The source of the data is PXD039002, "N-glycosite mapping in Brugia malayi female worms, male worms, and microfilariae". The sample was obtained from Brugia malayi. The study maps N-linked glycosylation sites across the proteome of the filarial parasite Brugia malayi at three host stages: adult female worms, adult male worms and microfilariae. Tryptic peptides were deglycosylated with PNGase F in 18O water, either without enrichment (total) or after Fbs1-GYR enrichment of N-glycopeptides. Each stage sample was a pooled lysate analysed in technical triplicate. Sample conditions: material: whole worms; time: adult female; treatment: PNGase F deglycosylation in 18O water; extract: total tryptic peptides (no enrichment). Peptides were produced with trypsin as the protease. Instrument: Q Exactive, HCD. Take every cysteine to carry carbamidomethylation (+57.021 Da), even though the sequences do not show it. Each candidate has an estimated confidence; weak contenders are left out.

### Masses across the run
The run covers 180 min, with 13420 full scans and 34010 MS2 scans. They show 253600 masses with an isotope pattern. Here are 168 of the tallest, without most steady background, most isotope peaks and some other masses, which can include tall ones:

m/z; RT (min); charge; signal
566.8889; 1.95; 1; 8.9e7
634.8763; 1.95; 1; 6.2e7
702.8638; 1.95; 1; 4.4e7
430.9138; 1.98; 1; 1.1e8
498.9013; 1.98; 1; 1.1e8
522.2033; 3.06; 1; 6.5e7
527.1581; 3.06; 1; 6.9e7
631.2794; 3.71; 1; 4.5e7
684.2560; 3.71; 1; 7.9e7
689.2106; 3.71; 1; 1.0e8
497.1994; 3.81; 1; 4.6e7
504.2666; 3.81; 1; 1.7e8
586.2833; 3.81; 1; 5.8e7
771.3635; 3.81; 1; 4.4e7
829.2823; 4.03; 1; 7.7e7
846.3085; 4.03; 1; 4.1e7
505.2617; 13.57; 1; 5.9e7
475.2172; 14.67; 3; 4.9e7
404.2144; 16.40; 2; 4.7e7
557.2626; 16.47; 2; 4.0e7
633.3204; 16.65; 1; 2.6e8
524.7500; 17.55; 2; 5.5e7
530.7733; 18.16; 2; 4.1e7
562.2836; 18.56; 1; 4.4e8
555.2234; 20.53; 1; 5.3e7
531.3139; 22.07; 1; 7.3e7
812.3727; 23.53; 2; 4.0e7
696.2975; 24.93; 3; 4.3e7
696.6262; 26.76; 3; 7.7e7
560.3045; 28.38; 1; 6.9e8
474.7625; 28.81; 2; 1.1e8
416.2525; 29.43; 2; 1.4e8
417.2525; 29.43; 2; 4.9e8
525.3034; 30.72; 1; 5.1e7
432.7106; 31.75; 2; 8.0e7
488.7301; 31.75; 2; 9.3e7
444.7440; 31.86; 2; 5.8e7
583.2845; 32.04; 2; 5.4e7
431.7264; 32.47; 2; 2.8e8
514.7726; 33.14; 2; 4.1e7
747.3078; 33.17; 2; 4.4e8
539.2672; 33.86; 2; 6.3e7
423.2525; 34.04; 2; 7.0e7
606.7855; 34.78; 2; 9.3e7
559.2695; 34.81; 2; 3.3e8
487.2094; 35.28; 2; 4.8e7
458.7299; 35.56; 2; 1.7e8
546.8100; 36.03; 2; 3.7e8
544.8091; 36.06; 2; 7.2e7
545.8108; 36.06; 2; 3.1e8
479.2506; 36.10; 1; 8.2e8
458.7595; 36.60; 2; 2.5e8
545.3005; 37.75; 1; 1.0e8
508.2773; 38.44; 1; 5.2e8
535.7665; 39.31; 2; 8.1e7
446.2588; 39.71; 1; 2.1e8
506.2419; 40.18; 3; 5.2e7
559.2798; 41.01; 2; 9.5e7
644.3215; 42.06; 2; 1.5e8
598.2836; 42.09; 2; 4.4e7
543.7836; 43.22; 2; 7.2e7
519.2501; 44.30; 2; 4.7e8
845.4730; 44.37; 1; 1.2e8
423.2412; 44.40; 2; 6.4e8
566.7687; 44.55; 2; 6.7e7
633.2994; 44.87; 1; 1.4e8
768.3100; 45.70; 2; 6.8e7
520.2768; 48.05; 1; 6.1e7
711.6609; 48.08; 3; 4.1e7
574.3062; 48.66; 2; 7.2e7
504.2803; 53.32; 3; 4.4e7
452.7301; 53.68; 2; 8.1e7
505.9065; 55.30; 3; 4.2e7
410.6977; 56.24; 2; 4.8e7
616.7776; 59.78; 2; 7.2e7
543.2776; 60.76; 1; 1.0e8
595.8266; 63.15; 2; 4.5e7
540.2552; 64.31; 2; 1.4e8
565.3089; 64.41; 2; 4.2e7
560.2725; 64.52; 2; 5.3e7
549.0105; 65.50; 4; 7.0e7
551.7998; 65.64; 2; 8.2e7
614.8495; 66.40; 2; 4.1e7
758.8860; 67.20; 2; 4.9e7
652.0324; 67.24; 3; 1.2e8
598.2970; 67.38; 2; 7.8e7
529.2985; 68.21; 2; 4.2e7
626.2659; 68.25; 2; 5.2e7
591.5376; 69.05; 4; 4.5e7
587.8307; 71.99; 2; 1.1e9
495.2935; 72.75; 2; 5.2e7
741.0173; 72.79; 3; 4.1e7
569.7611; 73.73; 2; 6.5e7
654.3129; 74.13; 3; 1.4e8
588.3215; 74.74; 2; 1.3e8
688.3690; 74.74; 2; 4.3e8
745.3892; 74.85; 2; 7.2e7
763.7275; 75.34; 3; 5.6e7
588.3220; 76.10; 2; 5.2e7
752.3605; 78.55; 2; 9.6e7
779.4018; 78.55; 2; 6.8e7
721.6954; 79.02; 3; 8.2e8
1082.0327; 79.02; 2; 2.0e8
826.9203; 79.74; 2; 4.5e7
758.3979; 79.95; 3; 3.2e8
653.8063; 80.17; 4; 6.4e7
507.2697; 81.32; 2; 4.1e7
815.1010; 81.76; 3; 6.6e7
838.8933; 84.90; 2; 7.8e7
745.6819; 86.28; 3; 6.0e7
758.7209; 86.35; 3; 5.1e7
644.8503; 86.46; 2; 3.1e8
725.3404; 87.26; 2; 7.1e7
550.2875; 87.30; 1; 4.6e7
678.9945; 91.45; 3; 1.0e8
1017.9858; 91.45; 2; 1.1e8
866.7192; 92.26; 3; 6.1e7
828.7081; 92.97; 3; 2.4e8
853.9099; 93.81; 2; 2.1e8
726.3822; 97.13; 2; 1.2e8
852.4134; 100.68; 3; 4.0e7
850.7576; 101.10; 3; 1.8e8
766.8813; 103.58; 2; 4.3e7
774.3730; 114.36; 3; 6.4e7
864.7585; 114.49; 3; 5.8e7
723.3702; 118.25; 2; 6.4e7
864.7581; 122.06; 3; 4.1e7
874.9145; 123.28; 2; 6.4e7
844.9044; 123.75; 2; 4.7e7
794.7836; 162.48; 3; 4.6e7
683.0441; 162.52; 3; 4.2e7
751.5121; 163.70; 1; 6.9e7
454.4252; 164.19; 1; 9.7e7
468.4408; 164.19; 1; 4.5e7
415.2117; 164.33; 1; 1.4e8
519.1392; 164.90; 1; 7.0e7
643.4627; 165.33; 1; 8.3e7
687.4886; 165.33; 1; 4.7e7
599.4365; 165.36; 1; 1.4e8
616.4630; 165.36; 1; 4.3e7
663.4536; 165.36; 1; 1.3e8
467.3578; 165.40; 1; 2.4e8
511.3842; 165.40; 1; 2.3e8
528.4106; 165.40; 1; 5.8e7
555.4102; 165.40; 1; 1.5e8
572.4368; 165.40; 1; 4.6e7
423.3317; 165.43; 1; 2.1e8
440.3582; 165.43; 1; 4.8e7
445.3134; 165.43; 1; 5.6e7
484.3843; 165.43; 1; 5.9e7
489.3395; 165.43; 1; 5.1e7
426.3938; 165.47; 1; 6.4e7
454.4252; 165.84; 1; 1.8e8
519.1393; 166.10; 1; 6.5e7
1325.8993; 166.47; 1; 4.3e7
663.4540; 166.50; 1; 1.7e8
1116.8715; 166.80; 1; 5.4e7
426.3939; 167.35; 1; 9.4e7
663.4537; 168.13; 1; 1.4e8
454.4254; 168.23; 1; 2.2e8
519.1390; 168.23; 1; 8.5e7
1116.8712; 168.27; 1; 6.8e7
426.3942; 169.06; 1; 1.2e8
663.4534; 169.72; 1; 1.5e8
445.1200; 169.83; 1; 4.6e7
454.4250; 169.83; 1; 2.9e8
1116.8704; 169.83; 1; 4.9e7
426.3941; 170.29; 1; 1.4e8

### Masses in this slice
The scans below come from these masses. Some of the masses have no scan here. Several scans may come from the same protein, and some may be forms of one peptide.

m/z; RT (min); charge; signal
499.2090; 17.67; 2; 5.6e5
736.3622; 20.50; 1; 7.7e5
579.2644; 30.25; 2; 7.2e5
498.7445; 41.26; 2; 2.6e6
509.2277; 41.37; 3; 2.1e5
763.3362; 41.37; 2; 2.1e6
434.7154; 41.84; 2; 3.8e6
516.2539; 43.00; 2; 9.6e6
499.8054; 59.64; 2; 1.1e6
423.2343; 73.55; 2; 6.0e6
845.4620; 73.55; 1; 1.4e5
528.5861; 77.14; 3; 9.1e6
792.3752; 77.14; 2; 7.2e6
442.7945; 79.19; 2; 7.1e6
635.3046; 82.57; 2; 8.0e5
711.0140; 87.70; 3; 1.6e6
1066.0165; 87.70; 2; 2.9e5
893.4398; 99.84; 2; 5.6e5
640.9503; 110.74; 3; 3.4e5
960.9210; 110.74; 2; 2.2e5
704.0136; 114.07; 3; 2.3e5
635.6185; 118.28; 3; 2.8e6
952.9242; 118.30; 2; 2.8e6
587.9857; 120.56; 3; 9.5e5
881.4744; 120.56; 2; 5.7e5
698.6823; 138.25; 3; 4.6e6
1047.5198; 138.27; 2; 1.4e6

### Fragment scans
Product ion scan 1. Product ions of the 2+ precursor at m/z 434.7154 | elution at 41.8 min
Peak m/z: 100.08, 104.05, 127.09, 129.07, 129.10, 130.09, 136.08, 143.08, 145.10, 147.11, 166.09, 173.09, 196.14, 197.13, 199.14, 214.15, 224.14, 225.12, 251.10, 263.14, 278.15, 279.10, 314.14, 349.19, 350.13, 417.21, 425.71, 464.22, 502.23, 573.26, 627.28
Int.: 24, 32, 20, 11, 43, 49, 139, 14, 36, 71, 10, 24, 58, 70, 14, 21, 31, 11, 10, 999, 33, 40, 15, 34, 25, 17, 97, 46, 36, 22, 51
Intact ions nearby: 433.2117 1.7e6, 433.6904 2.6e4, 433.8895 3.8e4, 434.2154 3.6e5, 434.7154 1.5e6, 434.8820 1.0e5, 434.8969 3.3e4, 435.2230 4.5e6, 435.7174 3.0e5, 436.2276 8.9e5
Annotated peaks: y1 +K = 147.11, y2 +M = 278.15, y3 +A = 349.19, y4 +D = 464.22, y5 +Y = 627.28, y5(2+) = 314.14, y1-18 = 129.10, y1-17 = 130.09, b2-18 = 224.14, b2-17 = 225.12, b4-18 = 502.23, b5-18 = 573.26, a2 = 214.15, precursor-18(2+) = 425.71, int(YDA) = 350.13, M immonium = 104.05, Y immonium = 136.08
Candidates:
  QLYDAMK	near certain
Protein: Annexin (Bm14250, A0A4E9F229)

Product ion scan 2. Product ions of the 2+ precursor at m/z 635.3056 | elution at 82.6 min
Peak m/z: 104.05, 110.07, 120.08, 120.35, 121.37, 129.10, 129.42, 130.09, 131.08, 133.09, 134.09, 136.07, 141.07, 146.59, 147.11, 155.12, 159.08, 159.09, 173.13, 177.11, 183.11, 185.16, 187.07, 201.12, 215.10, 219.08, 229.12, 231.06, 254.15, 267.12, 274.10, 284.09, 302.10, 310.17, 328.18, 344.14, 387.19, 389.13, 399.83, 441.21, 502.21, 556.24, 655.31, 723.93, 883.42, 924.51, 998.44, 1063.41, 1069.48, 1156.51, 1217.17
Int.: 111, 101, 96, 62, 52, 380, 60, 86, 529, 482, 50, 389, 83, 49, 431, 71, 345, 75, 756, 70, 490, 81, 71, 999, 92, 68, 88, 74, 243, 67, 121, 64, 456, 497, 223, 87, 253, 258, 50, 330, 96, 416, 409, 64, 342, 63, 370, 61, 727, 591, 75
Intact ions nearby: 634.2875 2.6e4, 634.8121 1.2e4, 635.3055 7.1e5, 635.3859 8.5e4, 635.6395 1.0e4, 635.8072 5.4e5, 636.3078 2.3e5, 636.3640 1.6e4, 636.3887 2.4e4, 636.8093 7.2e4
Annotated peaks: y1 +K = 147.11, y2 +Y = 310.17, y3 +M = 441.21, y4 +D = 556.24, y5 +V = 655.31, y7 +DI = 883.42, y8 +D = 998.44, y9 +A = 1069.48, y10 +S = 1156.51, b2 +IS = 201.12, b4 +AD = 387.19, b5 +D = 502.21, y1-18 = 129.10, y1-17 = 130.09, b2-18 = 183.11, b3-18 = 254.15, a2 = 173.13, int(SA-28) = 131.08, int(SA-18) = 141.07, int(SA) = 159.08, int(AD) = 187.07, int(VD) = 215.10, int(DI) = 229.12, int(DD) = 231.06, int(SAD) = 274.10, int(ADD) = 302.10, int(DIV) = 328.18, int(DDI) = 344.14, int(SADD) = 389.13, M immonium = 104.05, Y immonium = 136.07
Candidates:
  ISADDIVDMYK	near certain
Protein: Large ribosomal subunit protein uL18 (bma-rpl-5, A0A0I9N4S6)

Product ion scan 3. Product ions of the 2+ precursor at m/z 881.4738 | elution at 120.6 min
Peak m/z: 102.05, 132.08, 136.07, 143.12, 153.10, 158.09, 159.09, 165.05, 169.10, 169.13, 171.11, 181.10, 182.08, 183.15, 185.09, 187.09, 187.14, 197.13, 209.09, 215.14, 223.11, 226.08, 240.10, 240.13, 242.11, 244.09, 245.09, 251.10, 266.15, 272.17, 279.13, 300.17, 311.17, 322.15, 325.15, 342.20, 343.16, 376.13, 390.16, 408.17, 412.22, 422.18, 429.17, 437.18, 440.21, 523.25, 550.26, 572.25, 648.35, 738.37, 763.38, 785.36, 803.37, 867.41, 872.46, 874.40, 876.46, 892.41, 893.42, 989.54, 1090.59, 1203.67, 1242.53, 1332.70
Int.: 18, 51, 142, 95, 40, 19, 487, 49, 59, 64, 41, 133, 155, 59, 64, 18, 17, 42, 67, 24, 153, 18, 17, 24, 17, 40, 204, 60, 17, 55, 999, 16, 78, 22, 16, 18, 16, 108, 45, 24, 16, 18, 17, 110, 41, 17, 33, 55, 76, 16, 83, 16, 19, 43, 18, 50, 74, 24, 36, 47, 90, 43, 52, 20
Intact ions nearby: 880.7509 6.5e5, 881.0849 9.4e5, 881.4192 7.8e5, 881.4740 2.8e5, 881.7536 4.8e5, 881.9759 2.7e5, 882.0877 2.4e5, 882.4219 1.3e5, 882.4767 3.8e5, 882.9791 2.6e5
Annotated peaks: y3 +CSR = 422.18, y5 +IL = 648.35, y6 +D = 763.38, y7 +I = 876.46, y8 +L = 989.54, y9 +T = 1090.59, y10 +I = 1203.67, y11 +E = 1332.70, b2 +GL = 171.11, y1-17 = 158.09, b2-18 = 153.10, b4-18 = 311.17, b5-18 = 412.22, a2 = 143.12, precursor-18(2+) = 872.46, E immonium = 102.05
Candidates:
  GLGTTEITLIDILCSR	near certain
Protein: Annexin (Bm14250, A0A4E9F229)

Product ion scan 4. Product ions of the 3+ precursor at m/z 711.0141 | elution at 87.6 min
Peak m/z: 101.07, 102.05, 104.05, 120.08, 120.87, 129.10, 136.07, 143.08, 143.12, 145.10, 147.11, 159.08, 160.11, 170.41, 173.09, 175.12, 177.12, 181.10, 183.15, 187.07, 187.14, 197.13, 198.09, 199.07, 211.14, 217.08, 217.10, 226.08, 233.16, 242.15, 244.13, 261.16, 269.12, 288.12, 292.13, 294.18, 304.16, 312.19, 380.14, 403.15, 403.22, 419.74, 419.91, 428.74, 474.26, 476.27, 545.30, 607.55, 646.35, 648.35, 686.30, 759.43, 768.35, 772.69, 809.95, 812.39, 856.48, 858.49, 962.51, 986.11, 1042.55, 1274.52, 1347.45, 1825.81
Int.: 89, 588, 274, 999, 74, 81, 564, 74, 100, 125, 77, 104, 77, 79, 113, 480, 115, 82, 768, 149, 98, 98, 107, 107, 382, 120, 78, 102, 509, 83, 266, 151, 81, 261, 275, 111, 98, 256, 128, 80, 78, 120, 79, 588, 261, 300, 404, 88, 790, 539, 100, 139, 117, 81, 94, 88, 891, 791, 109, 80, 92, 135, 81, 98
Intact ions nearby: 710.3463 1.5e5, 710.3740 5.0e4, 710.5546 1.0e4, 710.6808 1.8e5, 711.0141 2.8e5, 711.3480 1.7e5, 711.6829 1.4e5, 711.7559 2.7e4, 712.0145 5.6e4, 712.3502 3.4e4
Annotated peaks: y1 +R = 175.12, y2 +E = 304.16, y3 +V = 403.22, y4 +A = 474.26, y5 +A = 545.30, y6 +T = 646.35, y7 +L = 759.43, y8 +P = 856.48, y8(2+) = 428.74, y10 +GE = 1042.55, b2 +LF = 261.16, b6 = 768.35, y8-18(2+) = 419.74, a2 = 233.16, int(AA) = 143.08, int(TA-28) = 145.10, int(TG) = 159.08, int(TA) = 173.09, int(PL-28) = 183.15, int(GE) = 187.07, int(SE-18) = 199.07, int(PL) = 211.14, int(SE) = 217.08, int(AAV) = 242.15, int(TAA) = 244.13, int(TGE) = 288.12, int(YQ) = 292.13, int(PLT-18) = 294.18, int(PLT) = 312.19, int(SEY) = 380.14, Q immonium = 101.07, E immonium = 102.05, M immonium = 104.05, F immonium = 120.08, Y immonium = 136.07
Candidates:
  LFSEYQSMTGEPLTAAVER isolated at M+2	near certain
Protein: Annexin (Bm14250, A0A4E9F229)

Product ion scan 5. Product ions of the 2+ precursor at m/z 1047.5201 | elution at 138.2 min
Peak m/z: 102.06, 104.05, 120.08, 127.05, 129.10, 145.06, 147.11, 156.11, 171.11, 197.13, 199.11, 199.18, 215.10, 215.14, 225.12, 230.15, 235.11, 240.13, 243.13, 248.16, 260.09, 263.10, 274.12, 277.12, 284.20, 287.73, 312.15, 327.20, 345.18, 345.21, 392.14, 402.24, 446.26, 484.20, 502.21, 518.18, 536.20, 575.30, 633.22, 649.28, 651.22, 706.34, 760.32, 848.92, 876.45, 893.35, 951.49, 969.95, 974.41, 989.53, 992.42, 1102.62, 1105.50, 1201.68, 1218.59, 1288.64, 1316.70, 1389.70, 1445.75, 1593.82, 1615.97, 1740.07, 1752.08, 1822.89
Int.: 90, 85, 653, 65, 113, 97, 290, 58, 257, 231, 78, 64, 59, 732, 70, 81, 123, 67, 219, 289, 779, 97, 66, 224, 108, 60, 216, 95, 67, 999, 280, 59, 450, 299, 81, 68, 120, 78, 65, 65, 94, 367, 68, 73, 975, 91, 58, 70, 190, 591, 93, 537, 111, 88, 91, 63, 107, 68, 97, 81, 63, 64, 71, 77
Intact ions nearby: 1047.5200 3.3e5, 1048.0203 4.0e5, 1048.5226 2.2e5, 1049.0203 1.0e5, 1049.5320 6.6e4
Annotated peaks: y1 +K = 147.11, y2 +T = 248.16, y3 +P = 345.21, y4 +T = 446.26, y5 +E = 575.30, y6 +M = 706.34, y8 +GL = 876.45, y9 +I = 989.53, y10 +I = 1102.62, y11 +V = 1201.68, y12 +D = 1316.70, y13 +E = 1445.75, b2 +EL = 243.13, b5 +SGD = 502.21, b6 +F = 649.28, b8 +ED = 893.35, b9 +V = 992.42, b10 +I = 1105.50, b11 +I = 1218.59, y1-18 = 129.10, y2-18 = 230.15, y3-18 = 327.20, b2-18 = 225.12, b3-18 = 312.15, b5-18 = 484.20, b7-18 = 760.32, b9-18 = 974.41, a1 = 102.06, a2 = 215.14, int(SG-18) = 127.05, int(SG) = 145.06, int(IG) = 171.11, int(TP) = 199.11, int(DV) = 215.10, int(DF-28) = 235.11, int(SGD) = 260.09, int(DF) = 263.10, int(FE) = 277.12, int(IIG) = 284.20, int(DFE) = 392.14, M immonium = 104.05, F immonium = 120.08
Candidates:
  ELSGDFEDVIIGLMETPTK	near certain
Protein: Annexin (Bm14250, A0A4E9F229)

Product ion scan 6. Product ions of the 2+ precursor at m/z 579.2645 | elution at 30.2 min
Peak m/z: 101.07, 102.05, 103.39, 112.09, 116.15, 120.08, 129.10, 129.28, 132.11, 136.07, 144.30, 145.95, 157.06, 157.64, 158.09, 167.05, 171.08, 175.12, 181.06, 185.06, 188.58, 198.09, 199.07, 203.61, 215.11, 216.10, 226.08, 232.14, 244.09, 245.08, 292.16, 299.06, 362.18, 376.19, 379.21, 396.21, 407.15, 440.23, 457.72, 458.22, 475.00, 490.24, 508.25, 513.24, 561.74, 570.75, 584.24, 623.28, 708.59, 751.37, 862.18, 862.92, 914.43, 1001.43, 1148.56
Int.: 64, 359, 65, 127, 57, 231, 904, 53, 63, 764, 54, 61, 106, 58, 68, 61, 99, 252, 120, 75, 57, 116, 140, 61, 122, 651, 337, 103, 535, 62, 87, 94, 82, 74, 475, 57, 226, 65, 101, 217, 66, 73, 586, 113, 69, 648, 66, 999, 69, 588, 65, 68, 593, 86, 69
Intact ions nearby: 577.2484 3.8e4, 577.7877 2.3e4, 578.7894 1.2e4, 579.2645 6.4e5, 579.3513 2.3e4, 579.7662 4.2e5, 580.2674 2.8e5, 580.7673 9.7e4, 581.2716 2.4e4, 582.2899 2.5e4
Annotated peaks: y1 +R = 175.12, y2 +G = 232.14, y3 +F = 379.21, y4 +E = 508.25, y5 +D = 623.28, y6 +K = 751.37, y6(2+) = 376.19, y7 +Y = 914.43, y7(2+) = 457.72, b2 +NE = 244.09, b3 +Y = 407.15, y1-17 = 158.09, y2-17 = 215.11, y3-17 = 362.18, y4-18 = 490.24, y8-18(2+) = 513.24, b2-18 = 226.08, a2 = 216.10, precursor-17(2+) = 570.75, int(DE) = 245.08, int(YK) = 292.16, E immonium = 102.05, R-17 immonium = 112.09, F immonium = 120.08, Y immonium = 136.07
Candidates:
  NEYKDEFGR	near certain
Protein: Annexin (Bm14250, A0A4E9F229)

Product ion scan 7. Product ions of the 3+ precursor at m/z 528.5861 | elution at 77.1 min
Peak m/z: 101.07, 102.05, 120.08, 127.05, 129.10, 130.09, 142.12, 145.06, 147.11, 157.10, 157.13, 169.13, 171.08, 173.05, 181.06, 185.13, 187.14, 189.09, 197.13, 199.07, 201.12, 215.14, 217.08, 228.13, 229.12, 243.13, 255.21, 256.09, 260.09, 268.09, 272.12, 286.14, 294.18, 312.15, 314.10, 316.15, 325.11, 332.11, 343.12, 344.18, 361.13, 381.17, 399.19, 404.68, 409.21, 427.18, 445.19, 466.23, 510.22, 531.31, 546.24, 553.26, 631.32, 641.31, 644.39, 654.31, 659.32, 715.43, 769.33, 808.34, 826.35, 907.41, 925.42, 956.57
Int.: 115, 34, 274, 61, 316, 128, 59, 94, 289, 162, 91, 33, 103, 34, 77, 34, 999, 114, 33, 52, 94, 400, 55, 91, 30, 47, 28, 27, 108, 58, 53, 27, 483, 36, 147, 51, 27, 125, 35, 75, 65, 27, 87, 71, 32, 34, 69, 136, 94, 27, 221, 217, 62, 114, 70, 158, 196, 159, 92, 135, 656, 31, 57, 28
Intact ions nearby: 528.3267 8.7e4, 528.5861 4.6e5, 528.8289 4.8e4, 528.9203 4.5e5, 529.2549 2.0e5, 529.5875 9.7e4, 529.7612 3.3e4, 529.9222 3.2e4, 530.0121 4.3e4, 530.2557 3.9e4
Annotated peaks: y1 +K = 147.11, y2 +F = 294.18, y3 +D = 409.21, y4 +G = 466.23, y5 +S = 553.26, y6 +T = 654.31, y7 +D = 769.33, y8 +G = 826.35, y9 +V = 925.42, b2 +TL = 215.14, b3 +E = 344.18, b5 +SD = 546.24, b6 +I = 659.32, y1-18 = 129.10, y1-17 = 130.09, y8-18 = 808.34, y8-18(2+) = 404.68, y9-18 = 907.41, b2-18 = 197.13, b6-18 = 641.31, a2 = 187.14, a6 = 631.32, int(SG-18) = 127.05, int(SG) = 145.06, int(VG) = 157.10, int(TS-18) = 171.08, int(GD) = 173.05, int(TS) = 189.09, int(ES-18) = 199.07, int(DI-28) = 201.12, int(ES) = 217.08, int(DI) = 229.12, int(LE) = 243.13, int(SGD) = 260.09, int(VGD) = 272.12, int(ESD-18) = 314.10, int(SDI) = 316.15, int(ESD) = 332.11, int(GDTS) = 361.13, int(LESD) = 445.19, E immonium = 102.05, F immonium = 120.08
Candidates:
  TLESDIVGDTSGDFK	near certain
Protein: Annexin (Bm14250, A0A4E9F229)

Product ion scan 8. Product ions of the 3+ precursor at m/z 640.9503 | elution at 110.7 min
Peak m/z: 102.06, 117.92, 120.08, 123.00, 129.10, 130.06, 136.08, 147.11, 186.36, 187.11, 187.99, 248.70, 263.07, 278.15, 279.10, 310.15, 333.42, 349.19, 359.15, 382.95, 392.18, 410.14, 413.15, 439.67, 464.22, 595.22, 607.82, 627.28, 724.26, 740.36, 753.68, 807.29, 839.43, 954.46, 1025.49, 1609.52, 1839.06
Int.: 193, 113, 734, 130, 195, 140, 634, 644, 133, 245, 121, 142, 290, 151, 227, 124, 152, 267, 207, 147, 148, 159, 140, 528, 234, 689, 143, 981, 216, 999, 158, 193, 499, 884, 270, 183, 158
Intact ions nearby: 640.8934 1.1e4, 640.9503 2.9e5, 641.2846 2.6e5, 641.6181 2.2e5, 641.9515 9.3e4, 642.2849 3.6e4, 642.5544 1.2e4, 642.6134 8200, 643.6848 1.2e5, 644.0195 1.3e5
Annotated peaks: y1 +K = 147.11, y2 +M = 278.15, y3 +A = 349.19, y4 +D = 464.22, y5 +Y = 627.28, y6 +L = 740.36, y7 +V = 839.43, y8 +D = 954.46, y9 +A = 1025.49, b2 +M[Oxidation]D = 263.07, b3 +F = 410.14, b5 +NA = 595.22, b6 +E = 724.26, y1-18 = 129.10, b7-18 = 807.29, int(YD) = 279.10, int(TAAD) = 359.15, int(LYD) = 392.18, E immonium = 102.06, F immonium = 120.08, Y immonium = 136.08
Candidates:
  M[Oxidation]DFNAETAADVLYDAMK	near certain
Protein: Annexin (Bm14250, A0A4E9F229)

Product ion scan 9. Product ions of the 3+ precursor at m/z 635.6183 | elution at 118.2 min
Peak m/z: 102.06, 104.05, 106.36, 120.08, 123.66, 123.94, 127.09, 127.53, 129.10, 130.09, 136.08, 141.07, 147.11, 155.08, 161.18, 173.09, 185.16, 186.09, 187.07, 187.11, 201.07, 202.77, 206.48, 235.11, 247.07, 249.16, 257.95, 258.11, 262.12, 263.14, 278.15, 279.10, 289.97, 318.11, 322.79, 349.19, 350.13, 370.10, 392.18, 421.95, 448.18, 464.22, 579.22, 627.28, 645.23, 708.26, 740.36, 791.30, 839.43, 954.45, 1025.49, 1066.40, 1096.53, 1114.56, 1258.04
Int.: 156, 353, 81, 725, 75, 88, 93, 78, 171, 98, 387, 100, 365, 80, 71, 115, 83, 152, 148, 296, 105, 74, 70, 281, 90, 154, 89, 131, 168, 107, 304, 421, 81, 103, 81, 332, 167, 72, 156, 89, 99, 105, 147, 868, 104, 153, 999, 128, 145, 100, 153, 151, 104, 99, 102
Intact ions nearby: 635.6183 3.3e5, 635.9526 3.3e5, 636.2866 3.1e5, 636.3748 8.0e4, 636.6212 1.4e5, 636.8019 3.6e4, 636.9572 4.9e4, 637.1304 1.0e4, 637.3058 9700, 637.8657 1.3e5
Relative to scan 8, the neutral mass is about 16.00 Da lighter. Recurring here: that scan's y2, y3, y4, y5, y6, y7, y8 and y9. Moved by the same mass: scan 8's b2 to 247.07, b5 to 579.22, b6 to 708.26.
Annotated peaks: y1 +K = 147.11, y2 +M = 278.15, y3 +A = 349.19, y4 +D = 464.22, y5 +Y = 627.28, y6 +L = 740.36, y7 +V = 839.43, y8 +D = 954.45, y9 +A = 1025.49, y10 +A = 1096.53, b2 +MD = 247.07, b5 +FNA = 579.22, b6 +E = 708.26, b10 = 1066.40, y1-18 = 129.10, y1-17 = 130.09, b7-18 = 791.30, int(TA-18) = 155.08, int(TA) = 173.09, int(NA) = 186.09, int(AD) = 187.07, int(AAD) = 258.11, int(FN) = 262.12, int(YD) = 279.10, int(DAM) = 318.11, int(YDA) = 350.13, int(LYD) = 392.18, int(DFNA) = 448.18, E immonium = 102.06, M immonium = 104.05, F immonium = 120.08, Y immonium = 136.08
Candidates:
  MDFNAETAADVLYDAMK	near certain
Protein: Annexin (Bm14250, A0A4E9F229)

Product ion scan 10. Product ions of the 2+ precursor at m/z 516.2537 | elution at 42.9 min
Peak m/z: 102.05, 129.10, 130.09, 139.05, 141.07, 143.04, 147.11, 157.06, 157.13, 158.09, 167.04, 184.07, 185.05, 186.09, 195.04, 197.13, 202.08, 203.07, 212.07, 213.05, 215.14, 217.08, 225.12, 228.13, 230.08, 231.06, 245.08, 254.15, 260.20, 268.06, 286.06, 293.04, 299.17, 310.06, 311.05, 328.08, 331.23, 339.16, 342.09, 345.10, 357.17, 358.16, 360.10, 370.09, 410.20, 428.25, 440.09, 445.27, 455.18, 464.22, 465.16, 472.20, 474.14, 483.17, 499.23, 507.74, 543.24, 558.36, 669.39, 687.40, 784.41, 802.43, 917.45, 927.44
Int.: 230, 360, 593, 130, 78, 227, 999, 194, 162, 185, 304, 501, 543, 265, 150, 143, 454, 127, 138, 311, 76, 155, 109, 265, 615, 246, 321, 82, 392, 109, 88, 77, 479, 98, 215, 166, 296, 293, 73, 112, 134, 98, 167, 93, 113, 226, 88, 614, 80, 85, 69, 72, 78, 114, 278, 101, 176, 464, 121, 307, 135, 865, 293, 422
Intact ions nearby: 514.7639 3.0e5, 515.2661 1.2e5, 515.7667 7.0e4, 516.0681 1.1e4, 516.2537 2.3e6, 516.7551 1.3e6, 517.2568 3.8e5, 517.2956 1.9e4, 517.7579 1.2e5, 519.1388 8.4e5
Annotated peaks: y1 +K = 147.11, y2 +I = 260.20, y3 +A = 331.23, y4 +N = 445.27, y5 +L = 558.36, y6 +E = 687.40, y7 +D = 802.43, y8 +D = 917.45, b2 +ND = 230.08, b3 +D = 345.10, b4 +E = 474.14, y1-18 = 129.10, y1-17 = 130.09, y4-17 = 428.25, y6-18 = 669.39, y7-18 = 784.41, b2-18 = 212.07, b2-17 = 213.05, b3-17 = 328.08, a2 = 202.08, precursor-17(2+) = 507.74, int(NA-28) = 158.09, int(NA) = 186.09, int(DD-28) = 203.07, int(DE-28) = 217.08, int(LN) = 228.13, int(DD) = 231.06, int(DE) = 245.08, int(LNA) = 299.17, int(ELN-18) = 339.16, int(DDE-18) = 342.09, int(ELN) = 357.17, int(DEL) = 358.16, int(DDE) = 360.10, int(DELN) = 472.20, E immonium = 102.05
Candidates:
  NDDELNAIK	near certain
Protein: Annexin (Bm14250, A0A4E9F229)

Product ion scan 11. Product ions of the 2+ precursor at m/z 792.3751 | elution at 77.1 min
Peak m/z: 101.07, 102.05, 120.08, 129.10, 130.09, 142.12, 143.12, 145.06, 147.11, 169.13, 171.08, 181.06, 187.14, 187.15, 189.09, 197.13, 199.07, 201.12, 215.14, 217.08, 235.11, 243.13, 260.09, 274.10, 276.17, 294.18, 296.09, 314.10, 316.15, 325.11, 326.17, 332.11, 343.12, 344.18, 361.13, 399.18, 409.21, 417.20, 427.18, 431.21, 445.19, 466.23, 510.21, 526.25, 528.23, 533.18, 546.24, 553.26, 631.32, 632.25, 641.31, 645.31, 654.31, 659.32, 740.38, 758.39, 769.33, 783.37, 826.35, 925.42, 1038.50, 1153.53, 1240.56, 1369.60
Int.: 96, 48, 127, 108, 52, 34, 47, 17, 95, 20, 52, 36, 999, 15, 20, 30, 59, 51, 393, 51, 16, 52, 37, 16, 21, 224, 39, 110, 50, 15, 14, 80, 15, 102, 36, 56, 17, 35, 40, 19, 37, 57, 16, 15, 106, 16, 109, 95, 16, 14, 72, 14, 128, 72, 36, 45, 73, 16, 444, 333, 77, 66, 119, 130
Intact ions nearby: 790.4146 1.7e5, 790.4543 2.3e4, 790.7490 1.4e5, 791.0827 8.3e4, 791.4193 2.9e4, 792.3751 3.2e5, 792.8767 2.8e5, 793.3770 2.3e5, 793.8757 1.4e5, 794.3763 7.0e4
Same neutral mass as scan 7, in a different charge state and at about the same time. Shared peaks include that scan's y2, y3, y4, y5, y6, y7, y8 and y9.
Annotated peaks: y1 +K = 147.11, y2 +F = 294.18, y3 +D = 409.21, y4 +G = 466.23, y5 +S = 553.26, y6 +T = 654.31, y7 +D = 769.33, y8 +G = 826.35, y9 +V = 925.42, y10 +I = 1038.50, y11 +D = 1153.53, y12 +S = 1240.56, y13 +E = 1369.60, b2 +TL = 215.14, b3 +E = 344.18, b4 +S = 431.21, b5 +D = 546.24, b6 +I = 659.32, b7 +V = 758.39, y1-18 = 129.10, y1-17 = 130.09, y2-18 = 276.17, b2-18 = 197.13, b3-18 = 326.17, b5-18 = 528.23, b6-18 = 641.31, b7-18 = 740.38, a2 = 187.14, a6 = 631.32, precursor-18(2+) = 783.37, int(SG) = 145.06, int(TS-18) = 171.08, int(TS) = 189.09, int(ES-18) = 199.07, int(ES) = 217.08, int(LE) = 243.13, int(SGD) = 260.09, int(GDT) = 274.10, int(ESD-18) = 314.10, int(SDI) = 316.15, int(ESD) = 332.11, int(GDTS) = 361.13, int(LESD) = 445.19, E immonium = 102.05, F immonium = 120.08
Candidates:
  TLESDIVGDTSGDFK	near certain
Protein: Annexin (Bm14250, A0A4E9F229)

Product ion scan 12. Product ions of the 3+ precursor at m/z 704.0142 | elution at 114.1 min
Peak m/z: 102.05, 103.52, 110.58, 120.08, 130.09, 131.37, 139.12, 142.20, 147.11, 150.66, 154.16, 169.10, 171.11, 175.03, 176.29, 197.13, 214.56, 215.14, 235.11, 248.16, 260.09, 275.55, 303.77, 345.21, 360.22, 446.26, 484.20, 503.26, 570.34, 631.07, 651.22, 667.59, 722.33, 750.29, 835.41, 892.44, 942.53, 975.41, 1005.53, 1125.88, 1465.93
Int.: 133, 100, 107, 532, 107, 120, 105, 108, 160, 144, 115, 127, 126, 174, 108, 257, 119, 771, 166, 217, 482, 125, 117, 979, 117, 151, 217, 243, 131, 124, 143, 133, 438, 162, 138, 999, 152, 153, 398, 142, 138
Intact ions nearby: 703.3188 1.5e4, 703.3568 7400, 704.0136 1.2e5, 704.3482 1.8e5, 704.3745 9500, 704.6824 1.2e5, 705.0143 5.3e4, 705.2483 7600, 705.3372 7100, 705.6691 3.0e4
Against scan 5, this peptide measures about 16.00 Da heavier. Recurring here: scan 5's y1, y2, y3 and y4. Moved by the same mass: that scan's y6 to 722.33, y8 to 892.44, y9 to 1005.53.
Annotated peaks: y1 +K = 147.11, y2 +T = 248.16, y3 +P = 345.21, y4 +T = 446.26, y6 +M[Oxidation]E = 722.33, y7 +L = 835.41, y8 +G = 892.44, y9 +I = 1005.53, y9(2+) = 503.26, y1-17 = 130.09, b5-18 = 484.20, a1 = 102.05, a2 = 215.14, int(IG) = 171.11, int(SGD) = 260.09, F immonium = 120.08
Candidates:
  ELSGDFEDVIIGLM[Oxidation]ETPTK	very likely
Protein: Annexin (Bm14250, A0A4E9F229)

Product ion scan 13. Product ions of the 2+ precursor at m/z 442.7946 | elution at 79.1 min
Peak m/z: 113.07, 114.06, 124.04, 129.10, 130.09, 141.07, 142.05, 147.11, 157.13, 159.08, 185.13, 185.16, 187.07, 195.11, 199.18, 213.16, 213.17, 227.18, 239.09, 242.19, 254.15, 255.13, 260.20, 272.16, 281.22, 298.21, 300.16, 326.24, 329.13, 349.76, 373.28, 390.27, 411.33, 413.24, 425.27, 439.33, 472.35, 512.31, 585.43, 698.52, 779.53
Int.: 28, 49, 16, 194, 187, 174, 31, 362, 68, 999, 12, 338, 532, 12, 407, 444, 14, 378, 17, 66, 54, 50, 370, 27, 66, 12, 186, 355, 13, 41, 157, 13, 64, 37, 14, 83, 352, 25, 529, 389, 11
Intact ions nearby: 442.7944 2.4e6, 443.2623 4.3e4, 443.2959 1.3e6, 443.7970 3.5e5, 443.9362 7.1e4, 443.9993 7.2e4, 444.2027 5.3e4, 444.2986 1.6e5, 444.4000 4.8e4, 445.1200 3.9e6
Annotated peaks: y1 +K = 147.11, y2 +I = 260.20, y3 +I = 373.28, y4 +V = 472.35, y5 +I = 585.43, y6 +L = 698.52, y6(2+) = 349.76, b2 +DA = 187.07, b3 +L = 300.16, b4 +I = 413.24, b5 +V = 512.31, y1-18 = 129.10, y1-17 = 130.09, y2-18 = 242.19, a2 = 159.08, a3 = 272.16, int(AL-28) = 157.13, int(AL) = 185.13, int(IV-28) = 185.16, int(LI-28) = 199.18, int(IV) = 213.16, int(LI) = 227.18, int(ALI) = 298.21, int(LIV) = 326.24, int(LIVI) = 439.33
Candidates:
  DALIVIIK	near certain
Protein: Annexin (Bm14250, A0A4E9F229)

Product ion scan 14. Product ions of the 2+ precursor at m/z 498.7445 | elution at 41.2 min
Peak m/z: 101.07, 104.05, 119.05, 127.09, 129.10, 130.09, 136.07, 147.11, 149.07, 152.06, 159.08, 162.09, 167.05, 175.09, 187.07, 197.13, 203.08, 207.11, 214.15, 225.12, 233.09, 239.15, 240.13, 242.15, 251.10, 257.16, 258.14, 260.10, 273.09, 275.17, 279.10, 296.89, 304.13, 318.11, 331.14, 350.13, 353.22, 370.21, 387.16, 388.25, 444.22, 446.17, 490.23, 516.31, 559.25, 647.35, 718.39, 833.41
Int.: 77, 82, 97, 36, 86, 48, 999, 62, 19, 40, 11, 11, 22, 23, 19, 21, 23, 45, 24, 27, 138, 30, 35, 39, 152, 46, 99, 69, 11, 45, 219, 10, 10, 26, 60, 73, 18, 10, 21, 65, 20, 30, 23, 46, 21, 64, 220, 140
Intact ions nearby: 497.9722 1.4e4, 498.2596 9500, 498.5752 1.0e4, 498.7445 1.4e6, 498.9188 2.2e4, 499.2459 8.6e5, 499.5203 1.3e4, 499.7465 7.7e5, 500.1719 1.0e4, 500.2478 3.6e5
Annotated peaks: y1 +K = 147.11, y2 +Q = 275.17, y3 +L = 388.25, y4 +Q = 516.31, y5 +M = 647.35, y6 +A = 718.39, y7 +D = 833.41, b2 +YD = 279.10, b3 +A = 350.13, y1-18 = 129.10, y1-17 = 130.09, y2-18 = 257.16, y2-17 = 258.14, a2 = 251.10, precursor-17(2+) = 490.23, int(DA-28) = 159.08, int(AM-28) = 175.09, int(DA) = 187.07, int(AM) = 203.08, int(QL-28) = 214.15, int(QL) = 242.15, int(MQ) = 260.10, int(DAM) = 318.11, int(AMQ) = 331.14, int(QLQ) = 370.21, int(AMQL) = 444.22, int(DAMQ) = 446.17, Q immonium = 101.07, M immonium = 104.05, Y immonium = 136.07
Candidates:
  YDAMQLQK	near certain
Protein: Annexin (Bm14250, A0A4E9F229)

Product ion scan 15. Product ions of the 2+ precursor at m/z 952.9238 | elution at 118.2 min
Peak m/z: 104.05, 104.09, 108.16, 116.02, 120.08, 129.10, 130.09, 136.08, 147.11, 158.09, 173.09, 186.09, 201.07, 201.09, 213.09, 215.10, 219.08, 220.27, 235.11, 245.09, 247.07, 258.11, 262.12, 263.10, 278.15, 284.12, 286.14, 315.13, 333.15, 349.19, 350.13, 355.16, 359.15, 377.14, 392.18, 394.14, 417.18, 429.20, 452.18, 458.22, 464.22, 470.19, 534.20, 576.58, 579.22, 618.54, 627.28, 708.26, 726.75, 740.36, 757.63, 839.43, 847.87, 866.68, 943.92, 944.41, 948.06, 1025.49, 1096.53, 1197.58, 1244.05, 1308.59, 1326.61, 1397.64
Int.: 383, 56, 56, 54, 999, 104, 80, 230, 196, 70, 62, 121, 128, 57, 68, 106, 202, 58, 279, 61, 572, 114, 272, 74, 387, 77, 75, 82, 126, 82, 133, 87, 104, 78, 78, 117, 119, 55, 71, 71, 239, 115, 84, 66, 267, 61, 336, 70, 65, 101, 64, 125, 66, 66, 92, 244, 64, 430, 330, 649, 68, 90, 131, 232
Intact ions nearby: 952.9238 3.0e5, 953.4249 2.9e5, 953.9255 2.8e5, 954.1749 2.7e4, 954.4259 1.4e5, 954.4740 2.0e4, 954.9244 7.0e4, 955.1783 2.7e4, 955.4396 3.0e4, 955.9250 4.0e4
Same neutral mass as scan 9, in a different charge state and at about the same time. Recurring here: scan 9's y2, y3, y4, y5, y6, y7, y9 and y10.
Annotated peaks: y1 +K = 147.11, y2 +M = 278.15, y3 +A = 349.19, y4 +D = 464.22, y5 +Y = 627.28, y6 +L = 740.36, y7 +V = 839.43, y9 +AD = 1025.49, y10 +A = 1096.53, y11 +T = 1197.58, y12 +E = 1326.61, y13 +A = 1397.64, b2 +MD = 247.07, b3 +F = 394.14, b5 +NA = 579.22, b6 +E = 708.26, y1-18 = 129.10, y1-17 = 130.09, a2 = 219.08, precursor-18(2+) = 943.92, precursor-17(2+) = 944.41, int(NA-28) = 158.09, int(TA) = 173.09, int(NA) = 186.09, int(AE) = 201.09, int(DV) = 215.10, int(DF-28) = 235.11, int(AAD) = 258.11, int(FN) = 262.12, int(DF) = 263.10, int(ADV) = 286.14, int(NAE) = 315.13, int(FNA) = 333.15, int(YDA) = 350.13, int(TAAD) = 359.15, int(DFN) = 377.14, int(LYD) = 392.18, M immonium = 104.05, F immonium = 120.08, Y immonium = 136.08
Candidates:
  MDFNAETAADVLYDAMK	near certain
Protein: Annexin (Bm14250, A0A4E9F229)

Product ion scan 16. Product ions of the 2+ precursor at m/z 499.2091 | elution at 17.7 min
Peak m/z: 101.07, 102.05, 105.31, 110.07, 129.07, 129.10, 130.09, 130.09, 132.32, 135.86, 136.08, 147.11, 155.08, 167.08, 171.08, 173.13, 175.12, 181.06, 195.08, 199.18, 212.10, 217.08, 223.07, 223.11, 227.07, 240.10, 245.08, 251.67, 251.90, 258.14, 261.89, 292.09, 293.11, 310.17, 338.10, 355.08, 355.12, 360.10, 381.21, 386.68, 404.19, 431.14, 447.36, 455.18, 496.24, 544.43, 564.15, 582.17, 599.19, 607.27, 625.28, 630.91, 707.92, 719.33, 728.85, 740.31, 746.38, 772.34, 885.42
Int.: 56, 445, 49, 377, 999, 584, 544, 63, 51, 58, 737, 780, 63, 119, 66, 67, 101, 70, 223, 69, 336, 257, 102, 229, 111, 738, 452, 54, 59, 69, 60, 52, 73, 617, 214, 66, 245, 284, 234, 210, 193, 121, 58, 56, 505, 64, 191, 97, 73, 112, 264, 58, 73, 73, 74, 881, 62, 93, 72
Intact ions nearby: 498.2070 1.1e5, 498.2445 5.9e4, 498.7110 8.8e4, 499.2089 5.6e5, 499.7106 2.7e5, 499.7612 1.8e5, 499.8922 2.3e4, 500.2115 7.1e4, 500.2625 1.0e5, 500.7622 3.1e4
Annotated peaks: y1 +K = 147.11, y2 +Y = 310.17, y3 +A = 381.21, y4 +D = 496.24, y5 +E = 625.28, y6 +D = 740.31, y1-18 = 129.10, y1-17 = 130.09, y5-18 = 607.27, b2-18 = 240.10, b3-18 = 355.12, b5-18 = 599.19, a1 = 102.05, int(DE-28) = 217.08, int(DE-18) = 227.07, int(DE) = 245.08, int(DED) = 360.10, int(DEDA) = 431.14, Q immonium = 101.07, Y immonium = 136.08
Candidates:
  EQDEDAYK	near certain
Protein: Large ribosomal subunit protein uL18 (bma-rpl-5, A0A0I9N4S6)

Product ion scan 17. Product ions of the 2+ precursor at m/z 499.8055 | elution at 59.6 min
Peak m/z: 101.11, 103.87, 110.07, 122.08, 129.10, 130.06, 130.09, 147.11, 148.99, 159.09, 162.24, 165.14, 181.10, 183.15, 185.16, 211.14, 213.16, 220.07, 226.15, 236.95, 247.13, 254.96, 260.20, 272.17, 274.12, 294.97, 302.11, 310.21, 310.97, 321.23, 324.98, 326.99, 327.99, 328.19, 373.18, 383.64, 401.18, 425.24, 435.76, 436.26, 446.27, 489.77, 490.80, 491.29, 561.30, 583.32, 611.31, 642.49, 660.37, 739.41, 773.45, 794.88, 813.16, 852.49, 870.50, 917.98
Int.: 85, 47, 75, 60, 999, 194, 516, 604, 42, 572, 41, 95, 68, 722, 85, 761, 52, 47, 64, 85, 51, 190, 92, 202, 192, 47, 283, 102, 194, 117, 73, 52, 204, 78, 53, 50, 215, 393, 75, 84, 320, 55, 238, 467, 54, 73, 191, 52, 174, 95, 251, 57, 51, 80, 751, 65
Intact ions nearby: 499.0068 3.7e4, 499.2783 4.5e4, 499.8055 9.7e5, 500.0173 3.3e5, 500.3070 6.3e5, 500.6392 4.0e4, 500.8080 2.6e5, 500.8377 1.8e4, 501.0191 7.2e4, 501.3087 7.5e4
Annotated peaks: y1 +K = 147.11, y2 +I = 260.20, y3 +W = 446.27, y4 +D = 561.30, y5 +V = 660.37, y6 +L = 773.45, y7 +P = 870.50, y7(2+) = 435.76, b2 +KP = 226.15, b6 = 739.41, b7 +I = 852.49, y1-18 = 129.10, y1-17 = 130.09, b3-18 = 321.23, b4-17(2+) = 211.14, a1 = 101.11, precursor-18(2+) = 490.80, precursor-17(2+) = 491.29, int(LV-28) = 185.16, int(LV) = 213.16, int(DW-28) = 274.12, int(DW) = 302.11, int(PLV) = 310.21, int(LVD) = 328.19, int(VDW) = 401.18, int(PLVD) = 425.24, int(PLVDW) = 611.31, W immonium = 159.09, y7(2+)+i = 436.26
Candidates:
  KPLVDWIK	near certain
Protein: Annexin (Bm14250, A0A4E9F229)

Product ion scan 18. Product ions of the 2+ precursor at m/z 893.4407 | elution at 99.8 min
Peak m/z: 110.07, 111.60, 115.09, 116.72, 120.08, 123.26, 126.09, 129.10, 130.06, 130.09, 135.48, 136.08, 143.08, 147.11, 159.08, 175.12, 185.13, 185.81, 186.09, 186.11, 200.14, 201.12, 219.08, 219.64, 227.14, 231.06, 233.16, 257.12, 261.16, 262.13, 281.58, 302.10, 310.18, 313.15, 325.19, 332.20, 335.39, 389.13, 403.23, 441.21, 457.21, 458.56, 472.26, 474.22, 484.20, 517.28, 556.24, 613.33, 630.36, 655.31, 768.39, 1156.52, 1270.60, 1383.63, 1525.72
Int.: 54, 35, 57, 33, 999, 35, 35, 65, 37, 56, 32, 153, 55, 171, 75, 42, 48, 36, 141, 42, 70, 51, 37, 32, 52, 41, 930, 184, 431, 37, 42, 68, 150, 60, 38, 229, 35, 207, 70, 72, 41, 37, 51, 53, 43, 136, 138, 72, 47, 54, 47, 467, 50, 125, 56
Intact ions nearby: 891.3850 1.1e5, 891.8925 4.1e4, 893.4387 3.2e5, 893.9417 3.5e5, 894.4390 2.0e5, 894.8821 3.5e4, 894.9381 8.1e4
Against scan 2, the neutral mass is about 516.27 Da heavier. Shared peaks include scan 2's y1, y2, y3, y4, y5 and y10.
Annotated peaks: y1 +K = 147.11, y2 +Y = 310.18, y3 +M = 441.21, y4 +D = 556.24, y5 +V = 655.31, y6 +I = 768.39, y10 = 1156.52, y12 +NI = 1383.63, y14 +AA = 1525.72, b2 +FI = 261.16, b3 +A = 332.20, b4 +A = 403.23, b5 +N = 517.28, b6 +I = 630.36, y1-18 = 129.10, y1-17 = 130.09, b6-17 = 613.33, a2 = 233.16, int(AA-28) = 115.09, int(AA) = 143.08, int(SA) = 159.08, int(IA) = 185.13, int(AN) = 186.09, int(IS) = 201.12, int(DD) = 231.06, int(AAN) = 257.12, int(ADD) = 302.10, int(SADD) = 389.13, F immonium = 120.08, Y immonium = 136.08
Candidates:
  FIAANISADDIVDMYK	near certain
Protein: Large ribosomal subunit protein uL18 (bma-rpl-5, A0A0I9N4S6)

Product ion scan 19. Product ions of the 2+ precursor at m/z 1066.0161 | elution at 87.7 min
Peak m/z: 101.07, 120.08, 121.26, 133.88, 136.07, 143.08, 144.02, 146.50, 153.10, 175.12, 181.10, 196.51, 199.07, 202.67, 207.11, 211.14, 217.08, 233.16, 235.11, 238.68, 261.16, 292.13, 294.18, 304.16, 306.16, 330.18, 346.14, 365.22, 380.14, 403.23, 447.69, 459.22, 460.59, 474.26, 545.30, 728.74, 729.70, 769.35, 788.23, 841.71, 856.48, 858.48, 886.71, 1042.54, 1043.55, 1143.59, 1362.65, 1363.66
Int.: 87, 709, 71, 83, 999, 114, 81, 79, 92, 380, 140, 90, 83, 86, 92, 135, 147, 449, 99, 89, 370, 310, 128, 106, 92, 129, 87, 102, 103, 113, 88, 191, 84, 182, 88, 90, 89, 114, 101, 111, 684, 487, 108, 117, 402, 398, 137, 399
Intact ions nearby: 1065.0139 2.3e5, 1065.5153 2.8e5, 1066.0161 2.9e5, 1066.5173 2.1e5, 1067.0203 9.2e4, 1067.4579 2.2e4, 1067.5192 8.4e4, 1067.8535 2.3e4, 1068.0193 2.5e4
Annotated peaks: y1 +R = 175.12, y2 +E = 304.16, y3 +V = 403.23, y4 +A = 474.26, y5 +A = 545.30, y8 +PLT = 856.48, y10 +GE = 1042.54, y11 +T = 1143.59, b2 +LF = 261.16, b3-18 = 330.18, b4-18 = 459.22, a2 = 233.16, int(AA) = 143.08, int(SE-18) = 199.07, int(FS-28) = 207.11, int(PL) = 211.14, int(SE) = 217.08, int(FS) = 235.11, int(YQ) = 292.13, int(SEY) = 380.14, Q immonium = 101.07, F immonium = 120.08, Y immonium = 136.07, y10+i = 1043.55
Candidates:
  LFSEYQSMTGEPLTAAVER isolated at M+2	near certain
Protein: Annexin (Bm14250, A0A4E9F229)

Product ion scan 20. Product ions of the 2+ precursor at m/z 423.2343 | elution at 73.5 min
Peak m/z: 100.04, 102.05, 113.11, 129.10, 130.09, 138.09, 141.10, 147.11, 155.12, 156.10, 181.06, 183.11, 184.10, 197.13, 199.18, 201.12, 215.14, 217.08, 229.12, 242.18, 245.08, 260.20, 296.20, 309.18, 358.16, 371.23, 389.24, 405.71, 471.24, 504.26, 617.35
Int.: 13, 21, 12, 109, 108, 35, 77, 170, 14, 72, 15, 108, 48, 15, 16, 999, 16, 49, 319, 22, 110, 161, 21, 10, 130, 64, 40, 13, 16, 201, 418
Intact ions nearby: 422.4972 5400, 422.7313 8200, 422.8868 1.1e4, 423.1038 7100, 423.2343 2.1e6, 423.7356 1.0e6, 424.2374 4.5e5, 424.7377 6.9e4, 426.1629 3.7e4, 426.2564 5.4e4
Annotated peaks: y1 +K = 147.11, y2 +L = 260.20, y3 +E = 389.24, y4 +D = 504.26, y5 +I = 617.35, y5(2+) = 309.18, b2 +DL = 229.12, y1-18 = 129.10, y1-17 = 130.09, y2-18 = 242.18, y3-18 = 371.23, a2 = 201.12, int(DE-28) = 217.08, int(DE) = 245.08, int(IDE) = 358.16, int(LIDE) = 471.24, E immonium = 102.05
Candidates:
  DLIDELK	very likely
Protein: Annexin (Bm14250, A0A4E9F229)

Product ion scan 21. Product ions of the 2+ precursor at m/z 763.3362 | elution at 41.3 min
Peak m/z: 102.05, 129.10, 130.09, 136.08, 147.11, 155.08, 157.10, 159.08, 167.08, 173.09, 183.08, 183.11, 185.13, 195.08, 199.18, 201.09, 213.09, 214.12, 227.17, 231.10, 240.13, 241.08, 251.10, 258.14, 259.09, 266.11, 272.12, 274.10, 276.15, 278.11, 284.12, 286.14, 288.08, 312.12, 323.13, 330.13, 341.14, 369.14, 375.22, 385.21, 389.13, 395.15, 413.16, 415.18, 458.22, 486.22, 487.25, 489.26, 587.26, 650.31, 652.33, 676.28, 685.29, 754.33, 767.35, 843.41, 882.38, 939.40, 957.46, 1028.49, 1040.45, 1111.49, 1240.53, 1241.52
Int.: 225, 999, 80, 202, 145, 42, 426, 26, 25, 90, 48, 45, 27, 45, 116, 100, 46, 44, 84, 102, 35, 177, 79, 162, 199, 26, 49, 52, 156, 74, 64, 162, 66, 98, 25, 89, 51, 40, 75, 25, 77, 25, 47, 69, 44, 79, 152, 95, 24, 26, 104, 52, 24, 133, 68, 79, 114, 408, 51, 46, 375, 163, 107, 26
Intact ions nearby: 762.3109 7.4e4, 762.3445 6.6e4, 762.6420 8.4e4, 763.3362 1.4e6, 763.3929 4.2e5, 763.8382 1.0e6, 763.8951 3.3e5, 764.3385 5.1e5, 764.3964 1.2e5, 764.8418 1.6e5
Annotated peaks: y1 +K = 147.11, y2 +E = 276.15, y3 +V = 375.22, y4 +N = 489.26, y5 +Y = 652.33, y6 +D = 767.35, y7 +D = 882.38, y8 +G = 939.40, y9 +T = 1040.45, y10 +A = 1111.49, y11 +E = 1240.53, y12(2+) +E = 685.29, b2 +GV = 157.10, b3 +E = 286.14, b4 +E = 415.18, b5 +A = 486.22, b6 +T = 587.26, y1-17 = 130.09, y12-18(2+) = 676.28, a2 = 129.10, a3 = 258.14, a5 = 458.22, precursor-18(2+) = 754.33, int(AT-18) = 155.08, int(TG) = 159.08, int(AT) = 173.09, int(EA-18) = 183.08, int(EA) = 201.09, int(NV) = 214.12, int(EE-28) = 231.10, int(EE-18) = 241.08, int(EE) = 259.09, int(TGD) = 274.10, int(YN) = 278.11, int(GDD) = 288.08, int(EEA-18) = 312.12, int(EEA) = 330.13, int(TGDD) = 389.13, E immonium = 102.05, Y immonium = 136.08
Candidates:
  GVEEATGDDYNVEK	near certain
Protein: Large ribosomal subunit protein uL18 (bma-rpl-5, A0A0I9N4S6)
Probable co-eluting peptide: IIAEAANGPTTPAGDK [z=2] - b2 = 227.17, y5 = 487.25, y9 = 843.41, y10 = 957.46, y11 = 1028.49

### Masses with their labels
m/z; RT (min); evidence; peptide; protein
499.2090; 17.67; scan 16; EQDEDAYK; bma-rpl-5
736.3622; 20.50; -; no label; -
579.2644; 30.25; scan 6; NEYKDEFGR; Annexin (A0A4E9F229)
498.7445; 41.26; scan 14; YDAMQLQK; Annexin (A0A4E9F229)
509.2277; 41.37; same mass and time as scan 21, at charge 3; GVEEATGDDYNVEK; bma-rpl-5
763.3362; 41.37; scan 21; GVEEATGDDYNVEK; bma-rpl-5
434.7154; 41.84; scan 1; QLYDAMK; Annexin (A0A4E9F229)
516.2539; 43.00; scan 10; NDDELNAIK; Annexin (A0A4E9F229)
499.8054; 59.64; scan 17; KPLVDWIK; Annexin (A0A4E9F229)
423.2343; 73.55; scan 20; DLIDELK; Annexin (A0A4E9F229)
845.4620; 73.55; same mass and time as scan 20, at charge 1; DLIDELK; Annexin (A0A4E9F229)
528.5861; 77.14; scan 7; TLESDIVGDTSGDFK; Annexin (A0A4E9F229)
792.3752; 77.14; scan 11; TLESDIVGDTSGDFK; Annexin (A0A4E9F229)
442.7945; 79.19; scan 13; DALIVIIK; Annexin (A0A4E9F229)
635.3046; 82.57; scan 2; ISADDIVDMYK; bma-rpl-5
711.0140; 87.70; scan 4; LFSEYQSMTGEPLTAAVER isolated at M+2; Annexin (A0A4E9F229)
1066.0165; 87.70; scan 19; LFSEYQSMTGEPLTAAVER isolated at M+2; Annexin (A0A4E9F229)
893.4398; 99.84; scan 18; FIAANISADDIVDMYK; bma-rpl-5
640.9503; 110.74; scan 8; M[Oxidation]DFNAETAADVLYDAMK; Annexin (A0A4E9F229)
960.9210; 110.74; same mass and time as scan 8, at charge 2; M[Oxidation]DFNAETAADVLYDAMK; Annexin (A0A4E9F229)
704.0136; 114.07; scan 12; ELSGDFEDVIIGLM[Oxidation]ETPTK; Annexin (A0A4E9F229)
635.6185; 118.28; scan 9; MDFNAETAADVLYDAMK; Annexin (A0A4E9F229)
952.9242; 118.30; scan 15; MDFNAETAADVLYDAMK; Annexin (A0A4E9F229)
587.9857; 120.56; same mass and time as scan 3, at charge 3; GLGTTEITLIDILCSR; Annexin (A0A4E9F229)
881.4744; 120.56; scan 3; GLGTTEITLIDILCSR; Annexin (A0A4E9F229)
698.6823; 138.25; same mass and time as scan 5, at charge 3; ELSGDFEDVIIGLMETPTK; Annexin (A0A4E9F229)
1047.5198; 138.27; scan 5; ELSGDFEDVIIGLMETPTK; Annexin (A0A4E9F229)

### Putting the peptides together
- Scans 1, 3, 4, 5, 6, 7, 8, 9, 10, 11, 12, 13, 14, 15, 17, 19 and 20: 12 peptides of Annexin (Bm14250, A0A4E9F229). These scans cover residues 13-29, 64-70, 72-98, 102-150, 209-227, 254-260, 294-301 and 310-317 of its 319 residues.
- Scans 2, 16, 18 and 21: 4 peptides of Large ribosomal subunit protein uL18 (bma-rpl-5, A0A0I9N4S6). These scans cover residues 121-134, 211-218 and 224-239 of its 295 residues.